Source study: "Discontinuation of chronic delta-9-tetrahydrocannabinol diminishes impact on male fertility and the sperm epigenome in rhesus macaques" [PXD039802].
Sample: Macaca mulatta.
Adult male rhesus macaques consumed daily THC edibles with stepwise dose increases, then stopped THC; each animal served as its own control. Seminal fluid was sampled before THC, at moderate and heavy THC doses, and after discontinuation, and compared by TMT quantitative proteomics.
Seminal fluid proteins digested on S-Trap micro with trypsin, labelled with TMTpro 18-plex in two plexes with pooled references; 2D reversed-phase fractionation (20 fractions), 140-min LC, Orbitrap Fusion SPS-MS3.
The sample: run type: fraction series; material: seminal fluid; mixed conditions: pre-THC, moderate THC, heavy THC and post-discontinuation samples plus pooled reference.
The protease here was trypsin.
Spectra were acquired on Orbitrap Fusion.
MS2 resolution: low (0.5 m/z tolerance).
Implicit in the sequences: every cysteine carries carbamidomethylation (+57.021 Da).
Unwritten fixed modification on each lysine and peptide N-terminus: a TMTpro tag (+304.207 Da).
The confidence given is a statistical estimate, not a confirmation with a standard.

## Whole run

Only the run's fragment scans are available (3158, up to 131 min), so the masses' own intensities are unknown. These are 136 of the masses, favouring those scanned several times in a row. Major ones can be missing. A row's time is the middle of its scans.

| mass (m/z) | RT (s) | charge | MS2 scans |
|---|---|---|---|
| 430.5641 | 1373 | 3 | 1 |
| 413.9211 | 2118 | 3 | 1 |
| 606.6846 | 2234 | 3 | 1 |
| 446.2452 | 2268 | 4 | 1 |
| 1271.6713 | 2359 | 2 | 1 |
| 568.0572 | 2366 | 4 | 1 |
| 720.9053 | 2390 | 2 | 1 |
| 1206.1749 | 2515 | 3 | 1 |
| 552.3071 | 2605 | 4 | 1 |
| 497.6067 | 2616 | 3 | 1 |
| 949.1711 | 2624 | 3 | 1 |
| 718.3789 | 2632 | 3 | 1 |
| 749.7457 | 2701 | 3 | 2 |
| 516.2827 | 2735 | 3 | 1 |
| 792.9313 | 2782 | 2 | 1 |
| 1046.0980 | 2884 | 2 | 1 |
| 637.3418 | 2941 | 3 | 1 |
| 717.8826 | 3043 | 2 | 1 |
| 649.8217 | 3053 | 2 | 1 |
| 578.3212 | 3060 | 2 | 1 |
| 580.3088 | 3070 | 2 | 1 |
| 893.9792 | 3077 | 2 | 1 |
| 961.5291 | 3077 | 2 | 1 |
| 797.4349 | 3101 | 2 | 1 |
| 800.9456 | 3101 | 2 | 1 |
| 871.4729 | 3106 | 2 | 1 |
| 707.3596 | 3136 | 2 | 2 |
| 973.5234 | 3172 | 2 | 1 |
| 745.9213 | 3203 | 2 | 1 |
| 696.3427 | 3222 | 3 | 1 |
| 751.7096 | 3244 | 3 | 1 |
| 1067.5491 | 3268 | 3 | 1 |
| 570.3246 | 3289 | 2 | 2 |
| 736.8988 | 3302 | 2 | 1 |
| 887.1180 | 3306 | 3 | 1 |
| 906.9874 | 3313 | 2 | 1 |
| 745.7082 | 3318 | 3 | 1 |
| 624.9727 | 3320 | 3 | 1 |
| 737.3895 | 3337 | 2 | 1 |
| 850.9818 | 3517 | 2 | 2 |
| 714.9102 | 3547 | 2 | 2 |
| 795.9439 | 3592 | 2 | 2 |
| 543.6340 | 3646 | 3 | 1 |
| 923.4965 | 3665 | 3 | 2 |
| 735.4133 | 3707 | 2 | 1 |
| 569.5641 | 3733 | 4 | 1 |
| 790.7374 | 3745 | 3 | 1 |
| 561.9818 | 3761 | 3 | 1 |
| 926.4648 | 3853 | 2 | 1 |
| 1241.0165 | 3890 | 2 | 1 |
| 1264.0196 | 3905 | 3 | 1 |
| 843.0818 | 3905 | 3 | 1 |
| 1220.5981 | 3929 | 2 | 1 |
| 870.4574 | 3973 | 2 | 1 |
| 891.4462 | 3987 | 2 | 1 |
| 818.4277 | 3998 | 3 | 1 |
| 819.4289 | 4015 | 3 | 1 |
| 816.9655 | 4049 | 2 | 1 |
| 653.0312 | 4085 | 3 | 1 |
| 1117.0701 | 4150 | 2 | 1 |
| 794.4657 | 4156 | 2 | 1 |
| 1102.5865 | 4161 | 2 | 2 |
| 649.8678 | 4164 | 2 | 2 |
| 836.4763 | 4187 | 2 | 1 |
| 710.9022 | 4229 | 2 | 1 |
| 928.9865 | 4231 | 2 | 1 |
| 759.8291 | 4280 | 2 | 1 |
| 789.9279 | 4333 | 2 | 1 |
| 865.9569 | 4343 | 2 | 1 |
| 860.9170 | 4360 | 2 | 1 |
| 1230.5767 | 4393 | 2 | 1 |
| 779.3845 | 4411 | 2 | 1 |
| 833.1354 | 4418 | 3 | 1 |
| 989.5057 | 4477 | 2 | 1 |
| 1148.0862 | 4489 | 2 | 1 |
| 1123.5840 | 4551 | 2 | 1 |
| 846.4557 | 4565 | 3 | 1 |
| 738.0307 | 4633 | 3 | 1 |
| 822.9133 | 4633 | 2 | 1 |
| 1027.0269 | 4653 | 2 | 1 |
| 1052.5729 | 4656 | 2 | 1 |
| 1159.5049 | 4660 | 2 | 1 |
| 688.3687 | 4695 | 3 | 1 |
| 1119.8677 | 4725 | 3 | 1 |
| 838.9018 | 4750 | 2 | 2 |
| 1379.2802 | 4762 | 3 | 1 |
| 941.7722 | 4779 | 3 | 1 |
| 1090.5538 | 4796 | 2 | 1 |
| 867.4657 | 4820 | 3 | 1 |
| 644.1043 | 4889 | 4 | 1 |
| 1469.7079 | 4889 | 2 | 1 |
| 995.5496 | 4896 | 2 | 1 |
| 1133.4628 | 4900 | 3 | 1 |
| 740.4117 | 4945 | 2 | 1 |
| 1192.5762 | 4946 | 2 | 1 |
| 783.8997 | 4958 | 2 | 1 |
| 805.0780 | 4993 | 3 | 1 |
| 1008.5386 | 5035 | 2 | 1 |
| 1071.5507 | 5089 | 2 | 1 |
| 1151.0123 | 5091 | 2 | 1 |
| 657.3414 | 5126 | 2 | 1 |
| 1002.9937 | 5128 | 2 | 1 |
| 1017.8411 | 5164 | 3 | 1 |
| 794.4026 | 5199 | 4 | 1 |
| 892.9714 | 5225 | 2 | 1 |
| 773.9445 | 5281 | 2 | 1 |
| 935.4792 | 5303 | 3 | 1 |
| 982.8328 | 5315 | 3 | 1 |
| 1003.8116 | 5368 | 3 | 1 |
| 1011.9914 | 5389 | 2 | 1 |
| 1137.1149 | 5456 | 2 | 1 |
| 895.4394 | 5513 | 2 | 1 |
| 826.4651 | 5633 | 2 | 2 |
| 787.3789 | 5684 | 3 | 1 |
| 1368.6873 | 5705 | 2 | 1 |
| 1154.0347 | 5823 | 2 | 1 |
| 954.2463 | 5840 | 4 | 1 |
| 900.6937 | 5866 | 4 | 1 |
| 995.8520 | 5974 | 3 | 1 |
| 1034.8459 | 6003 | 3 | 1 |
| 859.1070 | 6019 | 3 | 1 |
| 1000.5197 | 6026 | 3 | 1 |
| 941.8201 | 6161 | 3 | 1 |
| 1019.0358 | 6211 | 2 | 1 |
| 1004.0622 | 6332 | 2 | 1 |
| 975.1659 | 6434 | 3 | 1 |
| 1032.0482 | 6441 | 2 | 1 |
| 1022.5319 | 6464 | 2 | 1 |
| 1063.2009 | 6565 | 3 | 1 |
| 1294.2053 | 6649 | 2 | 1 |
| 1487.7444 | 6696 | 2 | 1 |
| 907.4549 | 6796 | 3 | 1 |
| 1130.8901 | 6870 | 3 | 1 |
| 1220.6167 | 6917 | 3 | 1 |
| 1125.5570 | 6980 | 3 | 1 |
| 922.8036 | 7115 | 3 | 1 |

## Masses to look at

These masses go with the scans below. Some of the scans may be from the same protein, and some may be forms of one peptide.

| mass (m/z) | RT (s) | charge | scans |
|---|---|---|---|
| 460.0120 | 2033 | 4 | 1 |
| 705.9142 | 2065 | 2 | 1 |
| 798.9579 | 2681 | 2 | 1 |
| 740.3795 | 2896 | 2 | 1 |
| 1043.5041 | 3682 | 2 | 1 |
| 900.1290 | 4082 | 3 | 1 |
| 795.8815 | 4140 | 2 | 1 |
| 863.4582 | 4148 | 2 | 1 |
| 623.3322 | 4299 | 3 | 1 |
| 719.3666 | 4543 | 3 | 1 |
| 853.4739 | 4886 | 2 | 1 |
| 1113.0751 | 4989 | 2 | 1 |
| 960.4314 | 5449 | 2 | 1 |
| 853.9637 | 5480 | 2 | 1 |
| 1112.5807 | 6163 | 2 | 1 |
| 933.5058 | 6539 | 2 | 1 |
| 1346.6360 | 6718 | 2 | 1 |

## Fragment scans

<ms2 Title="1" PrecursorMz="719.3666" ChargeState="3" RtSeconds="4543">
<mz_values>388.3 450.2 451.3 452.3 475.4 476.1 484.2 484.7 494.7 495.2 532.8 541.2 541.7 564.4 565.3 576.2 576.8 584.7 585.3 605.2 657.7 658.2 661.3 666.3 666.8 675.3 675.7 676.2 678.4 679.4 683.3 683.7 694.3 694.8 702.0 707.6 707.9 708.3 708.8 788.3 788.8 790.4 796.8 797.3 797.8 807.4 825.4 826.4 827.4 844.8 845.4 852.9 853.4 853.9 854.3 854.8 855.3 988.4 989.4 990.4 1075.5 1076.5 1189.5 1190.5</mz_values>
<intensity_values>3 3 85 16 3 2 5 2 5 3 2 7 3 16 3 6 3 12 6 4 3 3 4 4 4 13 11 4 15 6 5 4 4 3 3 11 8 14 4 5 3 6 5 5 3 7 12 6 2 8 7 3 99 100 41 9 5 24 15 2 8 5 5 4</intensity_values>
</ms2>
Top hit: YEDLYSNCENLK
Confidence in the match: 99%
Not ruled out: nothing close
Protein: Cysteine rich secretory protein 3 (CRISP3, F7FY55)
Fragment annotation: 451.3 is y1, 564.4 is y2, 678.4 is y3, 807.4 is y4, 541.2 is y6^2, 584.7 is y7^2, 825.4 is b4, 988.4 is b5, 1075.5 is b6, 1189.5 is b7, 675.3 is b8^2, 853.9 is b11^2, 661.3 is y3-NH3, 790.4 is y4-NH3, 694.3 is b3-H2O, 452.3 is y1 isotope, 565.3 is y2 isotope, 679.4 is y3 isotope, 826.4 is b4 isotope, 989.4 is b5 isotope, 1076.5 is b6 isotope, 1190.5 is b7 isotope

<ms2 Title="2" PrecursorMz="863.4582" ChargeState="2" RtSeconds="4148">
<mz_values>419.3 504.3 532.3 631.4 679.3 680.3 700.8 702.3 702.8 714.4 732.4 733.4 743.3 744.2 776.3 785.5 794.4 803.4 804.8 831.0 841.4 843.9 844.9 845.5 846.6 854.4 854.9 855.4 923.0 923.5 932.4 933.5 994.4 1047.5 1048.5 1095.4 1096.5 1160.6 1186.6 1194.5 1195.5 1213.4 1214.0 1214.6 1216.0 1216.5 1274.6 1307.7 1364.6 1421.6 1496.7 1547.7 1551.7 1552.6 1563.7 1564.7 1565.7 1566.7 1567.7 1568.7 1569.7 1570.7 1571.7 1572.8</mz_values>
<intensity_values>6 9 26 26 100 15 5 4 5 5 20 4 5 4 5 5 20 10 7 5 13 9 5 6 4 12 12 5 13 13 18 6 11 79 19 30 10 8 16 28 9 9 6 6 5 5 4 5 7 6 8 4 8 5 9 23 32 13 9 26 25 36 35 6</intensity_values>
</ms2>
Top hit: GGIVTAEDLNNYR
Confidence in the match: 99%
Not ruled out: nothing close
Protein: Glutathione hydrolase (LOC700936, A0A5F7ZVA7)
Fragment annotation: 679.3 is y5, 794.4 is y6, 923.5 is y7, 994.4 is y8, 1095.4 is y9, 1194.5 is y10, 1307.7 is y11, 1364.6 is y12, 419.3 is b2, 532.3 is b3, 631.4 is b4, 732.4 is b5, 803.4 is b6, 932.4 is b7, 1047.5 is b8, 1160.6 is b9, 1274.6 is b10, 1551.7 is b12, 776.3 is y6-H2O, 714.4 is b5-H2O, 785.5 is b6-H2O, 504.3 is a3, 854.4 is parent-H2O^2, 680.3 is y5 isotope, 733.4 is b5 isotope, 933.5 is b7 isotope, 1048.5 is b8 isotope, 1096.5 is y9 isotope, 1195.5 is y10 isotope, 1552.6 is b12 isotope

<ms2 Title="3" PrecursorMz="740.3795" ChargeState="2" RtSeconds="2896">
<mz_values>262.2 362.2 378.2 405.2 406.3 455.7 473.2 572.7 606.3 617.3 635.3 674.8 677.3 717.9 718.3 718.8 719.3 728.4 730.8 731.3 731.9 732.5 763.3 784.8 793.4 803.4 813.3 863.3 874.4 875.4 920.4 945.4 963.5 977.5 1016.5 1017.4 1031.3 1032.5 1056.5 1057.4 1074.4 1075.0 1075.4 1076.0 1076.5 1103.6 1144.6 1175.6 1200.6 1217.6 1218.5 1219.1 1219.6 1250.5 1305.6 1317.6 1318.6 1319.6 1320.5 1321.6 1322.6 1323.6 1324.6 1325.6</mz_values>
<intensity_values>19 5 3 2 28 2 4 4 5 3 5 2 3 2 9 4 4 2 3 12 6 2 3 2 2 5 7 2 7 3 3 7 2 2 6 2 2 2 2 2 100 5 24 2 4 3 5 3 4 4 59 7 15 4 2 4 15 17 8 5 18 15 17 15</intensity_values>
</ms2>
Top hit: TPGGWAAASDSR
Confidence in the match: 99%
Not ruled out: nothing close
Protein: Glutathione hydrolase (LOC700936, A0A5F7ZVA7)
Fragment annotation: 262.2 is y2, 606.3 is y6, 677.3 is y7, 863.3 is y8, 920.4 is y9, 977.5 is y10, 1074.4 is y11, 406.3 is b1, 617.3 is b4, 803.4 is b5, 874.4 is b6, 945.4 is b7, 1016.5 is b8, 1103.6 is b9, 1218.5 is b10, 1305.6 is b11, 1056.5 is y11-H2O, 1057.4 is y11-NH3, 1200.6 is b10-H2O, 378.2 is a1, 731.3 is parent-H2O^2, 875.4 is b6 isotope, 1017.4 is b8 isotope

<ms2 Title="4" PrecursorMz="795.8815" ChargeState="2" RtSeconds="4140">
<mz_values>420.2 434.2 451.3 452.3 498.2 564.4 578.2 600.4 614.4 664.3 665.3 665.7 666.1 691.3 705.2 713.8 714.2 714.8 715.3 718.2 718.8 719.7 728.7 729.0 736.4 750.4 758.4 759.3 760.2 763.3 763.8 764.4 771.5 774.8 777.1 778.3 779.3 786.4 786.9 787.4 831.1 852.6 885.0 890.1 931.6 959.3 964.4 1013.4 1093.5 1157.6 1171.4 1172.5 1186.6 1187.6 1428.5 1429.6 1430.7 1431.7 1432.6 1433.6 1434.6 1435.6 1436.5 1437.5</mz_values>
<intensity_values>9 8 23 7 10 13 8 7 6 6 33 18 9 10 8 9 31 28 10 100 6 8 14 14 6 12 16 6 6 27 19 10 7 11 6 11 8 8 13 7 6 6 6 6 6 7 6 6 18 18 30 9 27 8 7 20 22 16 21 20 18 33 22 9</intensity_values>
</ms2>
Top hit: DSALSWEYCR
Confidence in the match: 90%
Not ruled out: nothing close
Protein: Hepatocyte growth factor activator serine protease (EGK_00031, G7MFS9)
Fragment annotation: 498.2 is y3, 1013.4 is y7, 1171.4 is y9, 420.2 is b1, 578.2 is b3, 691.3 is b4, 778.3 is b5, 964.4 is b6, 1093.5 is b7, 750.4 is a5, 786.9 is parent-H2O^2, 1172.5 is y9 isotope

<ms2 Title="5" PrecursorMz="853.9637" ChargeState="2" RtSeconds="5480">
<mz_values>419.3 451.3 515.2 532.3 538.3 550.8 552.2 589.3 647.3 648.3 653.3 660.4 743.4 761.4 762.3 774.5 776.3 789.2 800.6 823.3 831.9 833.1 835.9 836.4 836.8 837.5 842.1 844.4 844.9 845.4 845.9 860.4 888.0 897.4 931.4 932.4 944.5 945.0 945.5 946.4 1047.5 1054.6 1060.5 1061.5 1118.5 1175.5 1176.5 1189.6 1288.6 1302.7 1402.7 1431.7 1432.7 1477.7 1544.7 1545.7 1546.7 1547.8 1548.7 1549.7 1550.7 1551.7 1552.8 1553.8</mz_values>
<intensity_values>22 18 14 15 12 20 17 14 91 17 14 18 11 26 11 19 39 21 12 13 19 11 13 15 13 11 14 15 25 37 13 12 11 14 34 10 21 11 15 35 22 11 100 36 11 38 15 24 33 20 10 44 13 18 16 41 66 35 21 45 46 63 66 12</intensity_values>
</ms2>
Top hit: NIDQ[+0.9840]AVTAALETR
Confidence in the match: 99%
Not ruled out: nothing close
Protein: Glutathione hydrolase (LOC700936, A0A5F7ZVA7)
Fragment annotation: 589.3 is y5, 660.4 is y6, 761.4 is y7, 860.4 is y8, 931.4 is y9, 1060.5 is y10, 1175.5 is y11, 1288.6 is y12, 419.3 is b1, 532.3 is b2, 647.3 is b3, 776.3 is b4, 946.4 is b6, 1047.5 is b7, 1118.5 is b8, 1189.6 is b9, 1302.7 is b10, 1431.7 is b11, 743.4 is y7-H2O, 515.2 is b2-NH3, 844.9 is parent-H2O^2, 648.3 is b3 isotope, 762.3 is y7 isotope, 932.4 is y9 isotope, 1061.5 is y10 isotope, 1176.5 is y11 isotope, 1432.7 is b11 isotope

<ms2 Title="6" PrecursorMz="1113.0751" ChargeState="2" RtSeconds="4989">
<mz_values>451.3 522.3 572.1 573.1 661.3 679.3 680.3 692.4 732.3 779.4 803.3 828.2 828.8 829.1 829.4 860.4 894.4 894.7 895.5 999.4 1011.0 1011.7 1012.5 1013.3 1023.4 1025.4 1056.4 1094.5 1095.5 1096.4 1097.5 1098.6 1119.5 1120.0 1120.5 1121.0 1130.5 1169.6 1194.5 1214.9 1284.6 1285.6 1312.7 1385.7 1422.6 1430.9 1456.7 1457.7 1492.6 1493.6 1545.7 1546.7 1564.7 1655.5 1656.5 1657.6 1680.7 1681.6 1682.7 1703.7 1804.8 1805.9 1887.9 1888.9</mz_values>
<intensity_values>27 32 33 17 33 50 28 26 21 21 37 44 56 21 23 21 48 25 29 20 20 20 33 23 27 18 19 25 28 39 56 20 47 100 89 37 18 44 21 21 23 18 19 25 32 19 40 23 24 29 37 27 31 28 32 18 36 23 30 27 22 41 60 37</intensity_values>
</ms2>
Top hit: DIQAAGGIVTAEDLNN[+0.9840]YR
Confidence in the match: 70%
Not ruled out: DIQAAGGIVTAEDLN[+0.9840]NYR (prob. 15%)
Localization is not certain.
Protein: Glutathione hydrolase (LOC700936, A0A5F7ZVA7)
Fragment annotation, assuming the first: 680.3 is y5, 1096.4 is y9, 1422.6 is y13, 1493.6 is y14, 1564.7 is y15, 1805.9 is y17, 661.3 is b3, 732.3 is b4, 803.3 is b5, 860.4 is b6, 1545.7 is b13, 1887.9 is b16, 1012.5 is b8-H2O, 1284.6 is b11-NH3, 1013.3 is b8-H2O isotope, 1285.6 is b11-NH3 isotope, 1888.9 is b16 isotope

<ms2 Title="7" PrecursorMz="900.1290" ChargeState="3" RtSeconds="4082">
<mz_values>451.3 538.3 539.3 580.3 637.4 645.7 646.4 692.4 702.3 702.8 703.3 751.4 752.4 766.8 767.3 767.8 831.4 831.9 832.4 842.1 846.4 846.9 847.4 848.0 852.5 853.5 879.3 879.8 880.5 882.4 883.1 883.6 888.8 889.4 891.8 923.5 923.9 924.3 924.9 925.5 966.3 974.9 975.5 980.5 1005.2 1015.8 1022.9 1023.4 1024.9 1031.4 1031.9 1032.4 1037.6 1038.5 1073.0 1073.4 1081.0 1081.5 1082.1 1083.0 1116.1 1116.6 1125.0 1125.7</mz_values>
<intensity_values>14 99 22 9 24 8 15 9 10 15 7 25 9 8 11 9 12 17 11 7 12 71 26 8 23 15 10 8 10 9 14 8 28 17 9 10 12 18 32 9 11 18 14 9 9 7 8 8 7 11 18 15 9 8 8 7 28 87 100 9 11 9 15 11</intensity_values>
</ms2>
Top hit: QHVAQFCDIEENATNVSK
Confidence in the match: 99%
Not ruled out: nothing close
Protein: Thioredoxin domain-containing protein 3 (NME8, F6QHM5)
Fragment annotation: 451.3 is y1, 538.3 is y2, 637.4 is y3, 751.4 is y4, 852.5 is y5, 923.5 is y6, 1037.6 is y7, 702.8 is b9^2, 767.3 is b10^2, 831.9 is b11^2, 923.9 is b13^2, 974.9 is b14^2, 1031.9 is b15^2, 1081.5 is b16^2, 539.3 is y2 isotope, 752.4 is y4 isotope, 853.5 is y5 isotope

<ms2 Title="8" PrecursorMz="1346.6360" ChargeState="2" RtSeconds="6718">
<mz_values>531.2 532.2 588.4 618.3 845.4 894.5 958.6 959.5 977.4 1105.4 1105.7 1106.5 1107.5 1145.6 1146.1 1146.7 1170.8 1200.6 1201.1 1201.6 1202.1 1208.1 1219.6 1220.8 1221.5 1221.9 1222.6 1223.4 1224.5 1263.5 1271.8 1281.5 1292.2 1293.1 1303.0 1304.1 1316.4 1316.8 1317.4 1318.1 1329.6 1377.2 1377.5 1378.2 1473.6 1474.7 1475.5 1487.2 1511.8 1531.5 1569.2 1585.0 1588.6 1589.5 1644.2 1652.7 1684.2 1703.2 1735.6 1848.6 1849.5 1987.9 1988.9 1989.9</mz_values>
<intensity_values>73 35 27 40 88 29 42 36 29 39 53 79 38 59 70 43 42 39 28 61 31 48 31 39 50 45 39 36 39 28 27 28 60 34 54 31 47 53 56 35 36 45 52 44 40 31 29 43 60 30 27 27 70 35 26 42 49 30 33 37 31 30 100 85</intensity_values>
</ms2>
Top hit: SPVSGILFNDEM[+15.9949]DDFSSPSITN
Confidence in the match: 85%
Not ruled out: nothing close
Protein: Glutathione hydrolase (LOC700936, A0A5F7ZVA7)
Fragment annotation: 531.2 is y5, 618.3 is y6, 1473.6 is y13, 588.4 is b3, 845.4 is b6, 958.6 is b7, 1105.7 is b8, 1219.6 is b9, 1987.9 is b15, 1201.6 is b9-H2O, 532.2 is y5 isotope, 1474.7 is y13 isotope

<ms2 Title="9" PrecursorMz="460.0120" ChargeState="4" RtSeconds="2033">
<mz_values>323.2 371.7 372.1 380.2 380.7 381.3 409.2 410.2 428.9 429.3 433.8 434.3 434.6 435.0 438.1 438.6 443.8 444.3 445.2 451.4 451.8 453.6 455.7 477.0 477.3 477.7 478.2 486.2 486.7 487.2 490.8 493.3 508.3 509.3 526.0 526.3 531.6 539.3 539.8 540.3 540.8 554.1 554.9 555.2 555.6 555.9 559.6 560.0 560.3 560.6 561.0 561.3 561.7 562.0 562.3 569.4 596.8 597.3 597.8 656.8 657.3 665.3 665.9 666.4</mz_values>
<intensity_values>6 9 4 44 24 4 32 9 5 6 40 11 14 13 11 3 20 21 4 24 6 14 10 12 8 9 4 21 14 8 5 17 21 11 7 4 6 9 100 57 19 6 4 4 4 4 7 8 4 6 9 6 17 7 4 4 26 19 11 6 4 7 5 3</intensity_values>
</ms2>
Top hit: KEPDNHVYAR
Confidence in the match: 99%
Not ruled out: nothing close
Protein: Glutathione hydrolase (LOC700936, A0A5F7ZVA7)
Fragment annotation: 409.2 is y3, 508.3 is y4, 380.2 is y6^2, 486.2 is y8^2, 433.8 is b2^2, 539.8 is b4^2, 596.8 is b5^2, 455.7 is parent-H2O^4, 410.2 is y3 isotope

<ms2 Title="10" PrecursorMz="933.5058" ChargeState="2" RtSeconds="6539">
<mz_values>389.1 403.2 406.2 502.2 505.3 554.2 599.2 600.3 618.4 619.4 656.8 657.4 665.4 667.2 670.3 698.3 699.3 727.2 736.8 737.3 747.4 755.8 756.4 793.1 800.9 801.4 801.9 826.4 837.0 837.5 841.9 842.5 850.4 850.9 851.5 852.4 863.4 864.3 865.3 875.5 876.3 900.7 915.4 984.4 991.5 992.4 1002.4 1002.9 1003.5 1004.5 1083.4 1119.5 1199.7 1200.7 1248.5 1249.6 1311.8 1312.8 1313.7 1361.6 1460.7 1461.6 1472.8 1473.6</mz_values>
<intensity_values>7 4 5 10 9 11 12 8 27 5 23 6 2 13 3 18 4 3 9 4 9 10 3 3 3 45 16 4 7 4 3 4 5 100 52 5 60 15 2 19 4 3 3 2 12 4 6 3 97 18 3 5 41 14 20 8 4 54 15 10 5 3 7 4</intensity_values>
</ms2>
Top hit: TVIEQQPVLCEVF
Confidence in the match: 99%
Not ruled out: nothing close
Protein: Glutathione hydrolase (LOC700936, A0A5F7ZVA7)
Fragment annotation: 554.2 is y4, 667.2 is y5, 863.4 is y7, 991.5 is y8, 1119.5 is y9, 1248.5 is y10, 1361.6 is y11, 1460.7 is y12, 406.2 is b1, 505.3 is b2, 618.4 is b3, 747.4 is b4, 875.5 is b5, 1003.5 is b6, 1199.7 is b8, 1312.8 is b9, 1472.8 is b10, 619.4 is b3 isotope, 864.3 is y7 isotope, 876.3 is b5 isotope, 992.4 is y8 isotope, 1004.5 is b6 isotope, 1200.7 is b8 isotope, 1249.6 is y10 isotope, 1313.7 is b9 isotope, 1461.6 is y12 isotope, 1473.6 is b10 isotope

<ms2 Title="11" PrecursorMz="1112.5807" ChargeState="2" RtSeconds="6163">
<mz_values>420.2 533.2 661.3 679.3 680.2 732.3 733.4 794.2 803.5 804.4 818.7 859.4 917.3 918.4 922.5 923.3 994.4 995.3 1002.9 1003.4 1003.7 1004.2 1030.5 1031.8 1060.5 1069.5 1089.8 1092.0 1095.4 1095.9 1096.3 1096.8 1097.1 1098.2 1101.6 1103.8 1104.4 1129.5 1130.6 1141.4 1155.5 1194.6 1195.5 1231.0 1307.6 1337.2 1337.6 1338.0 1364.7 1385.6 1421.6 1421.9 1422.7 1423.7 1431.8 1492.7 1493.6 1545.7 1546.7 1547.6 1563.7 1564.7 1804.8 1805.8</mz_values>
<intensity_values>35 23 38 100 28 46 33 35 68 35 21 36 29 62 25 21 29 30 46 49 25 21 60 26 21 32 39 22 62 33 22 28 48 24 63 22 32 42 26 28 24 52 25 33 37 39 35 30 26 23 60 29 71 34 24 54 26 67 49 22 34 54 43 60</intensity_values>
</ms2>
Compared with scan 2, this peptide measures about 498.24 Da heavier. Recurring here: scan 2's y5, y6, y7, y8, y9, y10, y11 and y12. Moved by the same mass: that scan's b2 to 917.3 (b7 here), b3 to 1030.5 (b8 here), b4 to 1129.5 (b9 here), b8 to 1545.7 (b13 here).
Top hit: DIQAAGGIVTAEDLNNYR
Confidence in the match: 99%
Not ruled out: nothing close
Protein: Glutathione hydrolase (LOC700936, A0A5F7ZVA7)
Fragment annotation: 679.3 is y5, 794.2 is y6, 923.3 is y7, 994.4 is y8, 1095.4 is y9, 1194.6 is y10, 1307.6 is y11, 1364.7 is y12, 1421.6 is y13, 1492.7 is y14, 1563.7 is y15, 1804.8 is y17, 420.2 is b1, 533.2 is b2, 661.3 is b3, 732.3 is b4, 803.5 is b5, 917.3 is b7, 1030.5 is b8, 1129.5 is b9, 1545.7 is b13, 1103.8 is parent-H2O^2, 680.2 is y5 isotope, 804.4 is b5 isotope, 1130.6 is b9 isotope, 1195.5 is y10 isotope, 1493.6 is y14 isotope, 1546.7 is b13 isotope, 1805.8 is y17 isotope

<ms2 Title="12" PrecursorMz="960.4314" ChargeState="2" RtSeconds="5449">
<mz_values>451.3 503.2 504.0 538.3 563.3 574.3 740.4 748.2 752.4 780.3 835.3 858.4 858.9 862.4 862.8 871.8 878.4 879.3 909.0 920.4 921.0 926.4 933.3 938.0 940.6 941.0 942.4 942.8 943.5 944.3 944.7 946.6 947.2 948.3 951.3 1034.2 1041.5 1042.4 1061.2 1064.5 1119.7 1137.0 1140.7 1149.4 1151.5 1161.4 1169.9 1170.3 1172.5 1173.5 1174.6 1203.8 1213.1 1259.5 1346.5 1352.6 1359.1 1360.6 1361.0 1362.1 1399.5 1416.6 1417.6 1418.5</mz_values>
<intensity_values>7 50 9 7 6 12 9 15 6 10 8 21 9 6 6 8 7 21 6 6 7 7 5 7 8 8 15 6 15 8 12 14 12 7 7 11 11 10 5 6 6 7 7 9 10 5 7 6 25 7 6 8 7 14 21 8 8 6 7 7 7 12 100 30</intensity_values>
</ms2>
Top hit: CGENLYMSSAPNSW
Confidence in the match: 85%
Not ruled out: nothing close
Protein: Cysteine rich secretory protein 3 (CRISP3, F7FY55)
Fragment annotation: 503.2 is y4, 574.3 is y5, 879.3 is y8, 1042.4 is y9, 878.4 is b5, 1041.5 is b6, 1172.5 is b7, 1259.5 is b8, 1346.5 is b9, 1417.6 is b10, 862.4 is y8-NH3, 1399.5 is b10-H2O, 748.2 is y7 or b4-NH3, 1173.5 is b7 isotope, 1418.5 is b10 isotope

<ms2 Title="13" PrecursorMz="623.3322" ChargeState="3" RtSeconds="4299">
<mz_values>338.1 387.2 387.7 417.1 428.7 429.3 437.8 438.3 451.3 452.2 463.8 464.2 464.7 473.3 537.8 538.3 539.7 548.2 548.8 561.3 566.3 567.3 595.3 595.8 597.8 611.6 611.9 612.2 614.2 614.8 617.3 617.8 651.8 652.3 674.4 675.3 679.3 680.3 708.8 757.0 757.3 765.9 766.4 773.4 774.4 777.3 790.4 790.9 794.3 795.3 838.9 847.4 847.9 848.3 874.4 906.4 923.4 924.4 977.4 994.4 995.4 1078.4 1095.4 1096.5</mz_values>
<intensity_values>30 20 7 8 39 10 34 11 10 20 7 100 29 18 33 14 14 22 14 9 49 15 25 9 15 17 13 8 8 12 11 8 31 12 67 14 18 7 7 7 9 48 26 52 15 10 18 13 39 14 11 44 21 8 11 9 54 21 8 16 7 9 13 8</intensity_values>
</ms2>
Against scan 2, this peptide measures about 142.07 Da heavier. Shared peaks include scan 2's y5, y6, y7, y8 and y9. Moved by the same mass: that scan's b2 to 561.3 (b4 here), b3 to 674.4 (b5 here), b4 to 773.4 (b6 here), b5 to 874.4 (b7 here).
Top hit: AAGGIVTAEDLNNYR
Confidence in the match: 99%
Not ruled out: nothing close
Protein: Glutathione hydrolase (LOC700936, A0A5F7ZVA7)
Fragment annotation: 338.1 is y2, 452.2 is y3, 566.3 is y4, 679.3 is y5, 794.3 is y6, 923.4 is y7, 994.4 is y8, 1095.4 is y9, 548.8 is y9^2, 597.8 is y10^2, 561.3 is b4, 674.4 is b5, 773.4 is b6, 874.4 is b7, 437.8 is b7^2, 473.3 is b8^2, 537.8 is b9^2, 595.3 is b10^2, 651.8 is b11^2, 708.8 is b12^2, 765.9 is b13^2, 847.4 is b14^2, 777.3 is y6-NH3, 906.4 is y7-NH3, 977.4 is y8-NH3, 1078.4 is y9-NH3, 428.7 is b7-H2O^2, 464.2 is b8-H2O^2, 757.0 is b13-H2O^2, 617.3 is parent-H2O^3, 567.3 is y4 isotope, 675.3 is b5 isotope, 680.3 is y5 isotope, 774.4 is b6 isotope, 795.3 is y6 isotope, 924.4 is y7 isotope, 995.4 is y8 isotope, 1096.5 is y9 isotope

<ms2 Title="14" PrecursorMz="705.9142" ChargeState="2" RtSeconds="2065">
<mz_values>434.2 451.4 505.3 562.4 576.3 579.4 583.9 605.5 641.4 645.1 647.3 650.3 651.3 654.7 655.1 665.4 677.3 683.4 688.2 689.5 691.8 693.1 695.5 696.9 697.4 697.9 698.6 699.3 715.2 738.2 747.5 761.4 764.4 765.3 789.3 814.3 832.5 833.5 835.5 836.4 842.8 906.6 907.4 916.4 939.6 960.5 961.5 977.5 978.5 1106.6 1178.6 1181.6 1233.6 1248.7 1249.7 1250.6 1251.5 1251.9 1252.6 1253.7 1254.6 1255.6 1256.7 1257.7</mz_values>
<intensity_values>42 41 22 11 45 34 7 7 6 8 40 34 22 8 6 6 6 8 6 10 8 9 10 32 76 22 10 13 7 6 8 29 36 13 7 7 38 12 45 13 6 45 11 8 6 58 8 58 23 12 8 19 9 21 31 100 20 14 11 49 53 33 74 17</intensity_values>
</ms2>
Top hit: EAAANAQK
Confidence in the match: 99%
Not ruled out: nothing close
Protein: Cysteine rich secretory protein 3 (CRISP3, F7FY55)
Fragment annotation: 451.4 is y1, 579.4 is y2, 650.3 is y3, 764.4 is y4, 835.5 is y5, 906.6 is y6, 977.5 is y7, 434.2 is b1, 505.3 is b2, 576.3 is b3, 647.3 is b4, 761.4 is b5, 832.5 is b6, 960.5 is b7, 562.4 is y2-NH3, 747.5 is y4-NH3, 814.3 is b6-H2O, 696.9 is parent-H2O^2, 765.3 is y4 isotope, 833.5 is b6 isotope, 836.4 is y5 isotope, 907.4 is y6 isotope, 961.5 is b7 isotope, 978.5 is y7 isotope

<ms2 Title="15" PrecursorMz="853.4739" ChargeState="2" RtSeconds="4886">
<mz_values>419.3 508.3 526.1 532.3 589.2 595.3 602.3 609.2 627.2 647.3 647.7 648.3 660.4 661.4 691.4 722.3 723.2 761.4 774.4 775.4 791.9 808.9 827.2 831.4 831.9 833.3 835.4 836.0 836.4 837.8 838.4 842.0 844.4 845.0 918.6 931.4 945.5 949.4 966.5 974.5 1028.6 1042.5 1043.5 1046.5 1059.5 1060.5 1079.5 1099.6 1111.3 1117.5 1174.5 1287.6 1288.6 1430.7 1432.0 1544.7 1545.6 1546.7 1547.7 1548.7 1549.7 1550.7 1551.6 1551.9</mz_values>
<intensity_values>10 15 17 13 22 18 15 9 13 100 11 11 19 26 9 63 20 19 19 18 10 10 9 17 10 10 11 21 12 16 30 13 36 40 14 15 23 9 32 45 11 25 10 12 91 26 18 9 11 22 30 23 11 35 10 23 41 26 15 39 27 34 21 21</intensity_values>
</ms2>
Compared with scan 5, the neutral mass is about 0.98 Da lighter. Shared peaks include that scan's b1, b2, b3, y5, y6, y7 and y9.
Top hit: NIDQAVTAALETR
Confidence in the match: 99%
Not ruled out: nothing close
Protein: Glutathione hydrolase (LOC700936, A0A5F7ZVA7)
Fragment annotation: 589.2 is y5, 660.4 is y6, 761.4 is y7, 931.4 is y9, 1059.5 is y10, 1174.5 is y11, 1287.6 is y12, 419.3 is b1, 532.3 is b2, 647.3 is b3, 945.5 is b6, 1046.5 is b7, 1117.5 is b8, 1430.7 is b11, 1042.5 is y10-NH3, 1099.6 is b8-H2O, 844.4 is parent-H2O^2, 1043.5 is y10-NH3 isotope, 1060.5 is y10 isotope, 1288.6 is y12 isotope

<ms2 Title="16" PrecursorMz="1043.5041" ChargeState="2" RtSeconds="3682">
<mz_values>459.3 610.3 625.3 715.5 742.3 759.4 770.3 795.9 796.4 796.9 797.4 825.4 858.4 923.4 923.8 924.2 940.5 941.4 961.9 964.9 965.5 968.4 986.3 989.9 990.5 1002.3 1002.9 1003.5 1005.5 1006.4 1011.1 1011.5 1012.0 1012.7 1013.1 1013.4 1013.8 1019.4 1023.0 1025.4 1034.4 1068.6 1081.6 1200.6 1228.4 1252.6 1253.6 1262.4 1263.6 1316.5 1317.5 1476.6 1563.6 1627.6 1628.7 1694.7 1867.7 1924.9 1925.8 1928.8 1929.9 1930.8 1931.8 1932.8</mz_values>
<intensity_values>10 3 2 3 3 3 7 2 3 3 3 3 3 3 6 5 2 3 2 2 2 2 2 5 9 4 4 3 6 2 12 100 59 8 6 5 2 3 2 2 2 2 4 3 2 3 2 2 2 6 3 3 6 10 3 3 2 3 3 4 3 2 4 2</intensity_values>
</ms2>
Top hit: SSMCPTIM[+15.9949]VGQDGQVR
Confidence in the match: 90%
Not ruled out: nothing close
Protein: Glutathione hydrolase (LOC700936, A0A5F7ZVA7)
Fragment annotation: 459.3 is y4, 759.4 is y7, 858.4 is y8, 1005.5 is y9, 1476.6 is y13, 1694.7 is y15, 610.3 is b3, 770.3 is b4, 968.4 is b6, 1081.6 is b7, 1228.4 is b8, 1627.6 is b12, 940.5 is a6, 1200.6 is a8, 1006.4 is y9 isotope, 1628.7 is b12 isotope

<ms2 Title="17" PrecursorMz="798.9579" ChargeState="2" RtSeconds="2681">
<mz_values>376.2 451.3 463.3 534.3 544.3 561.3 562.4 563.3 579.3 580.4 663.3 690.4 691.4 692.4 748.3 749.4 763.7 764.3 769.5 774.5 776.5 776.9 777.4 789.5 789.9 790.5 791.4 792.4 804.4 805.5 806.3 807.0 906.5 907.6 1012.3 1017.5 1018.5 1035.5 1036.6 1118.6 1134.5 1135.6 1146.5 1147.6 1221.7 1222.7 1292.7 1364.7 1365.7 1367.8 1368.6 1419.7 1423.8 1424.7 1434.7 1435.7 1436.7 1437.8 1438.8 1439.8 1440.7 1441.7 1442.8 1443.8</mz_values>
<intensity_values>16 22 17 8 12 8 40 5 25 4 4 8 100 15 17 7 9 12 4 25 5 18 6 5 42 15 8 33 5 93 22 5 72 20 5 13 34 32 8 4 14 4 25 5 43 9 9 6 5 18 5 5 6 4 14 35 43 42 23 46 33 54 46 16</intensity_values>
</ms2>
Top hit: ASVETPEQK
Confidence in the match: 99%
Not ruled out: nothing close
Protein: Glutathione hydrolase (LOC700936, A0A5F7ZVA7)
Fragment annotation: 451.3 is y1, 579.3 is y2, 805.5 is y4, 906.5 is y5, 1035.5 is y6, 1134.5 is y7, 1221.7 is y8, 376.2 is b1, 463.3 is b2, 562.4 is b3, 691.4 is b4, 792.4 is b5, 1018.5 is b7, 1146.5 is b8, 561.3 is y2-H2O, 690.4 is y3-H2O, 1017.5 is y6-H2O, 544.3 is b3-H2O, 774.5 is b5-H2O, 534.3 is a3, 663.3 is a4, 1118.6 is a8, 789.9 is parent-H2O^2, 563.3 is b3 isotope, 580.4 is y2 isotope, 692.4 is b4 isotope, 806.3 is y4 isotope, 907.6 is y5 isotope, 1036.6 is y6 isotope, 1135.6 is y7 isotope, 1147.6 is b8 isotope, 1222.7 is y8 isotope

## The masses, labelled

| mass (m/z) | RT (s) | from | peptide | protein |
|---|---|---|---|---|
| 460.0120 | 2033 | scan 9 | KEPDNHVYAR | Glutathione hydrolase (A0A5F7ZVA7) |
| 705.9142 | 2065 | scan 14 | EAAANAQK | CRISP3 |
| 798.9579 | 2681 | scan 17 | ASVETPEQK | Glutathione hydrolase (A0A5F7ZVA7) |
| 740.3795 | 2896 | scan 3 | TPGGWAAASDSR | Glutathione hydrolase (A0A5F7ZVA7) |
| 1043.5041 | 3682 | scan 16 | SSMCPTIM[+15.9949]VGQDGQVR | Glutathione hydrolase (A0A5F7ZVA7) |
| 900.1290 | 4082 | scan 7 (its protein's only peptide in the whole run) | QHVAQFCDIEENATNVSK | NME8 (rests on one peptide) |
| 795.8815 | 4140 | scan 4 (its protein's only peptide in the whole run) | DSALSWEYCR | Hepatocyte growth factor activator serine protease (G7MFS9) (rests on one peptide) |
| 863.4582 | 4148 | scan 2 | GGIVTAEDLNNYR | Glutathione hydrolase (A0A5F7ZVA7) |
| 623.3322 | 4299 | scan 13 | AAGGIVTAEDLNNYR | Glutathione hydrolase (A0A5F7ZVA7) |
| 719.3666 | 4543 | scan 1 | YEDLYSNCENLK | CRISP3 |
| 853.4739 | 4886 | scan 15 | NIDQAVTAALETR | Glutathione hydrolase (A0A5F7ZVA7) |
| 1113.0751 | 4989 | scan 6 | DIQAAGGIVTAEDLNN[+0.9840]YR (site uncertain) | Glutathione hydrolase (A0A5F7ZVA7) |
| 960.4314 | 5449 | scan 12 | CGENLYMSSAPNSW | CRISP3 |
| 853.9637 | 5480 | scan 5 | NIDQ[+0.9840]AVTAALETR | Glutathione hydrolase (A0A5F7ZVA7) |
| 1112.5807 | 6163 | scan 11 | DIQAAGGIVTAEDLNNYR | Glutathione hydrolase (A0A5F7ZVA7) |
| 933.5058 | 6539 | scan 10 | TVIEQQPVLCEVF | Glutathione hydrolase (A0A5F7ZVA7) |
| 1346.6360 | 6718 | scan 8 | SPVSGILFNDEM[+15.9949]DDFSSPSITN | Glutathione hydrolase (A0A5F7ZVA7) |

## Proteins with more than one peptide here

- Scans 1, 12 and 14: 3 peptides of Cysteine rich secretory protein 3 (CRISP3, F7FY55). These scans cover residues 118-125, 146-159 and 259-270 of its 295 residues.
- Scans 2, 3, 5, 6, 8, 9, 10, 11, 13, 15, 16 and 17: 10 peptides of Glutathione hydrolase (LOC700936, A0A5F7ZVA7). These scans cover residues 26-35, 178-190, 235-252, 296-304, 405-426, 446-461, 513-525 and 545-556 of its 564 residues.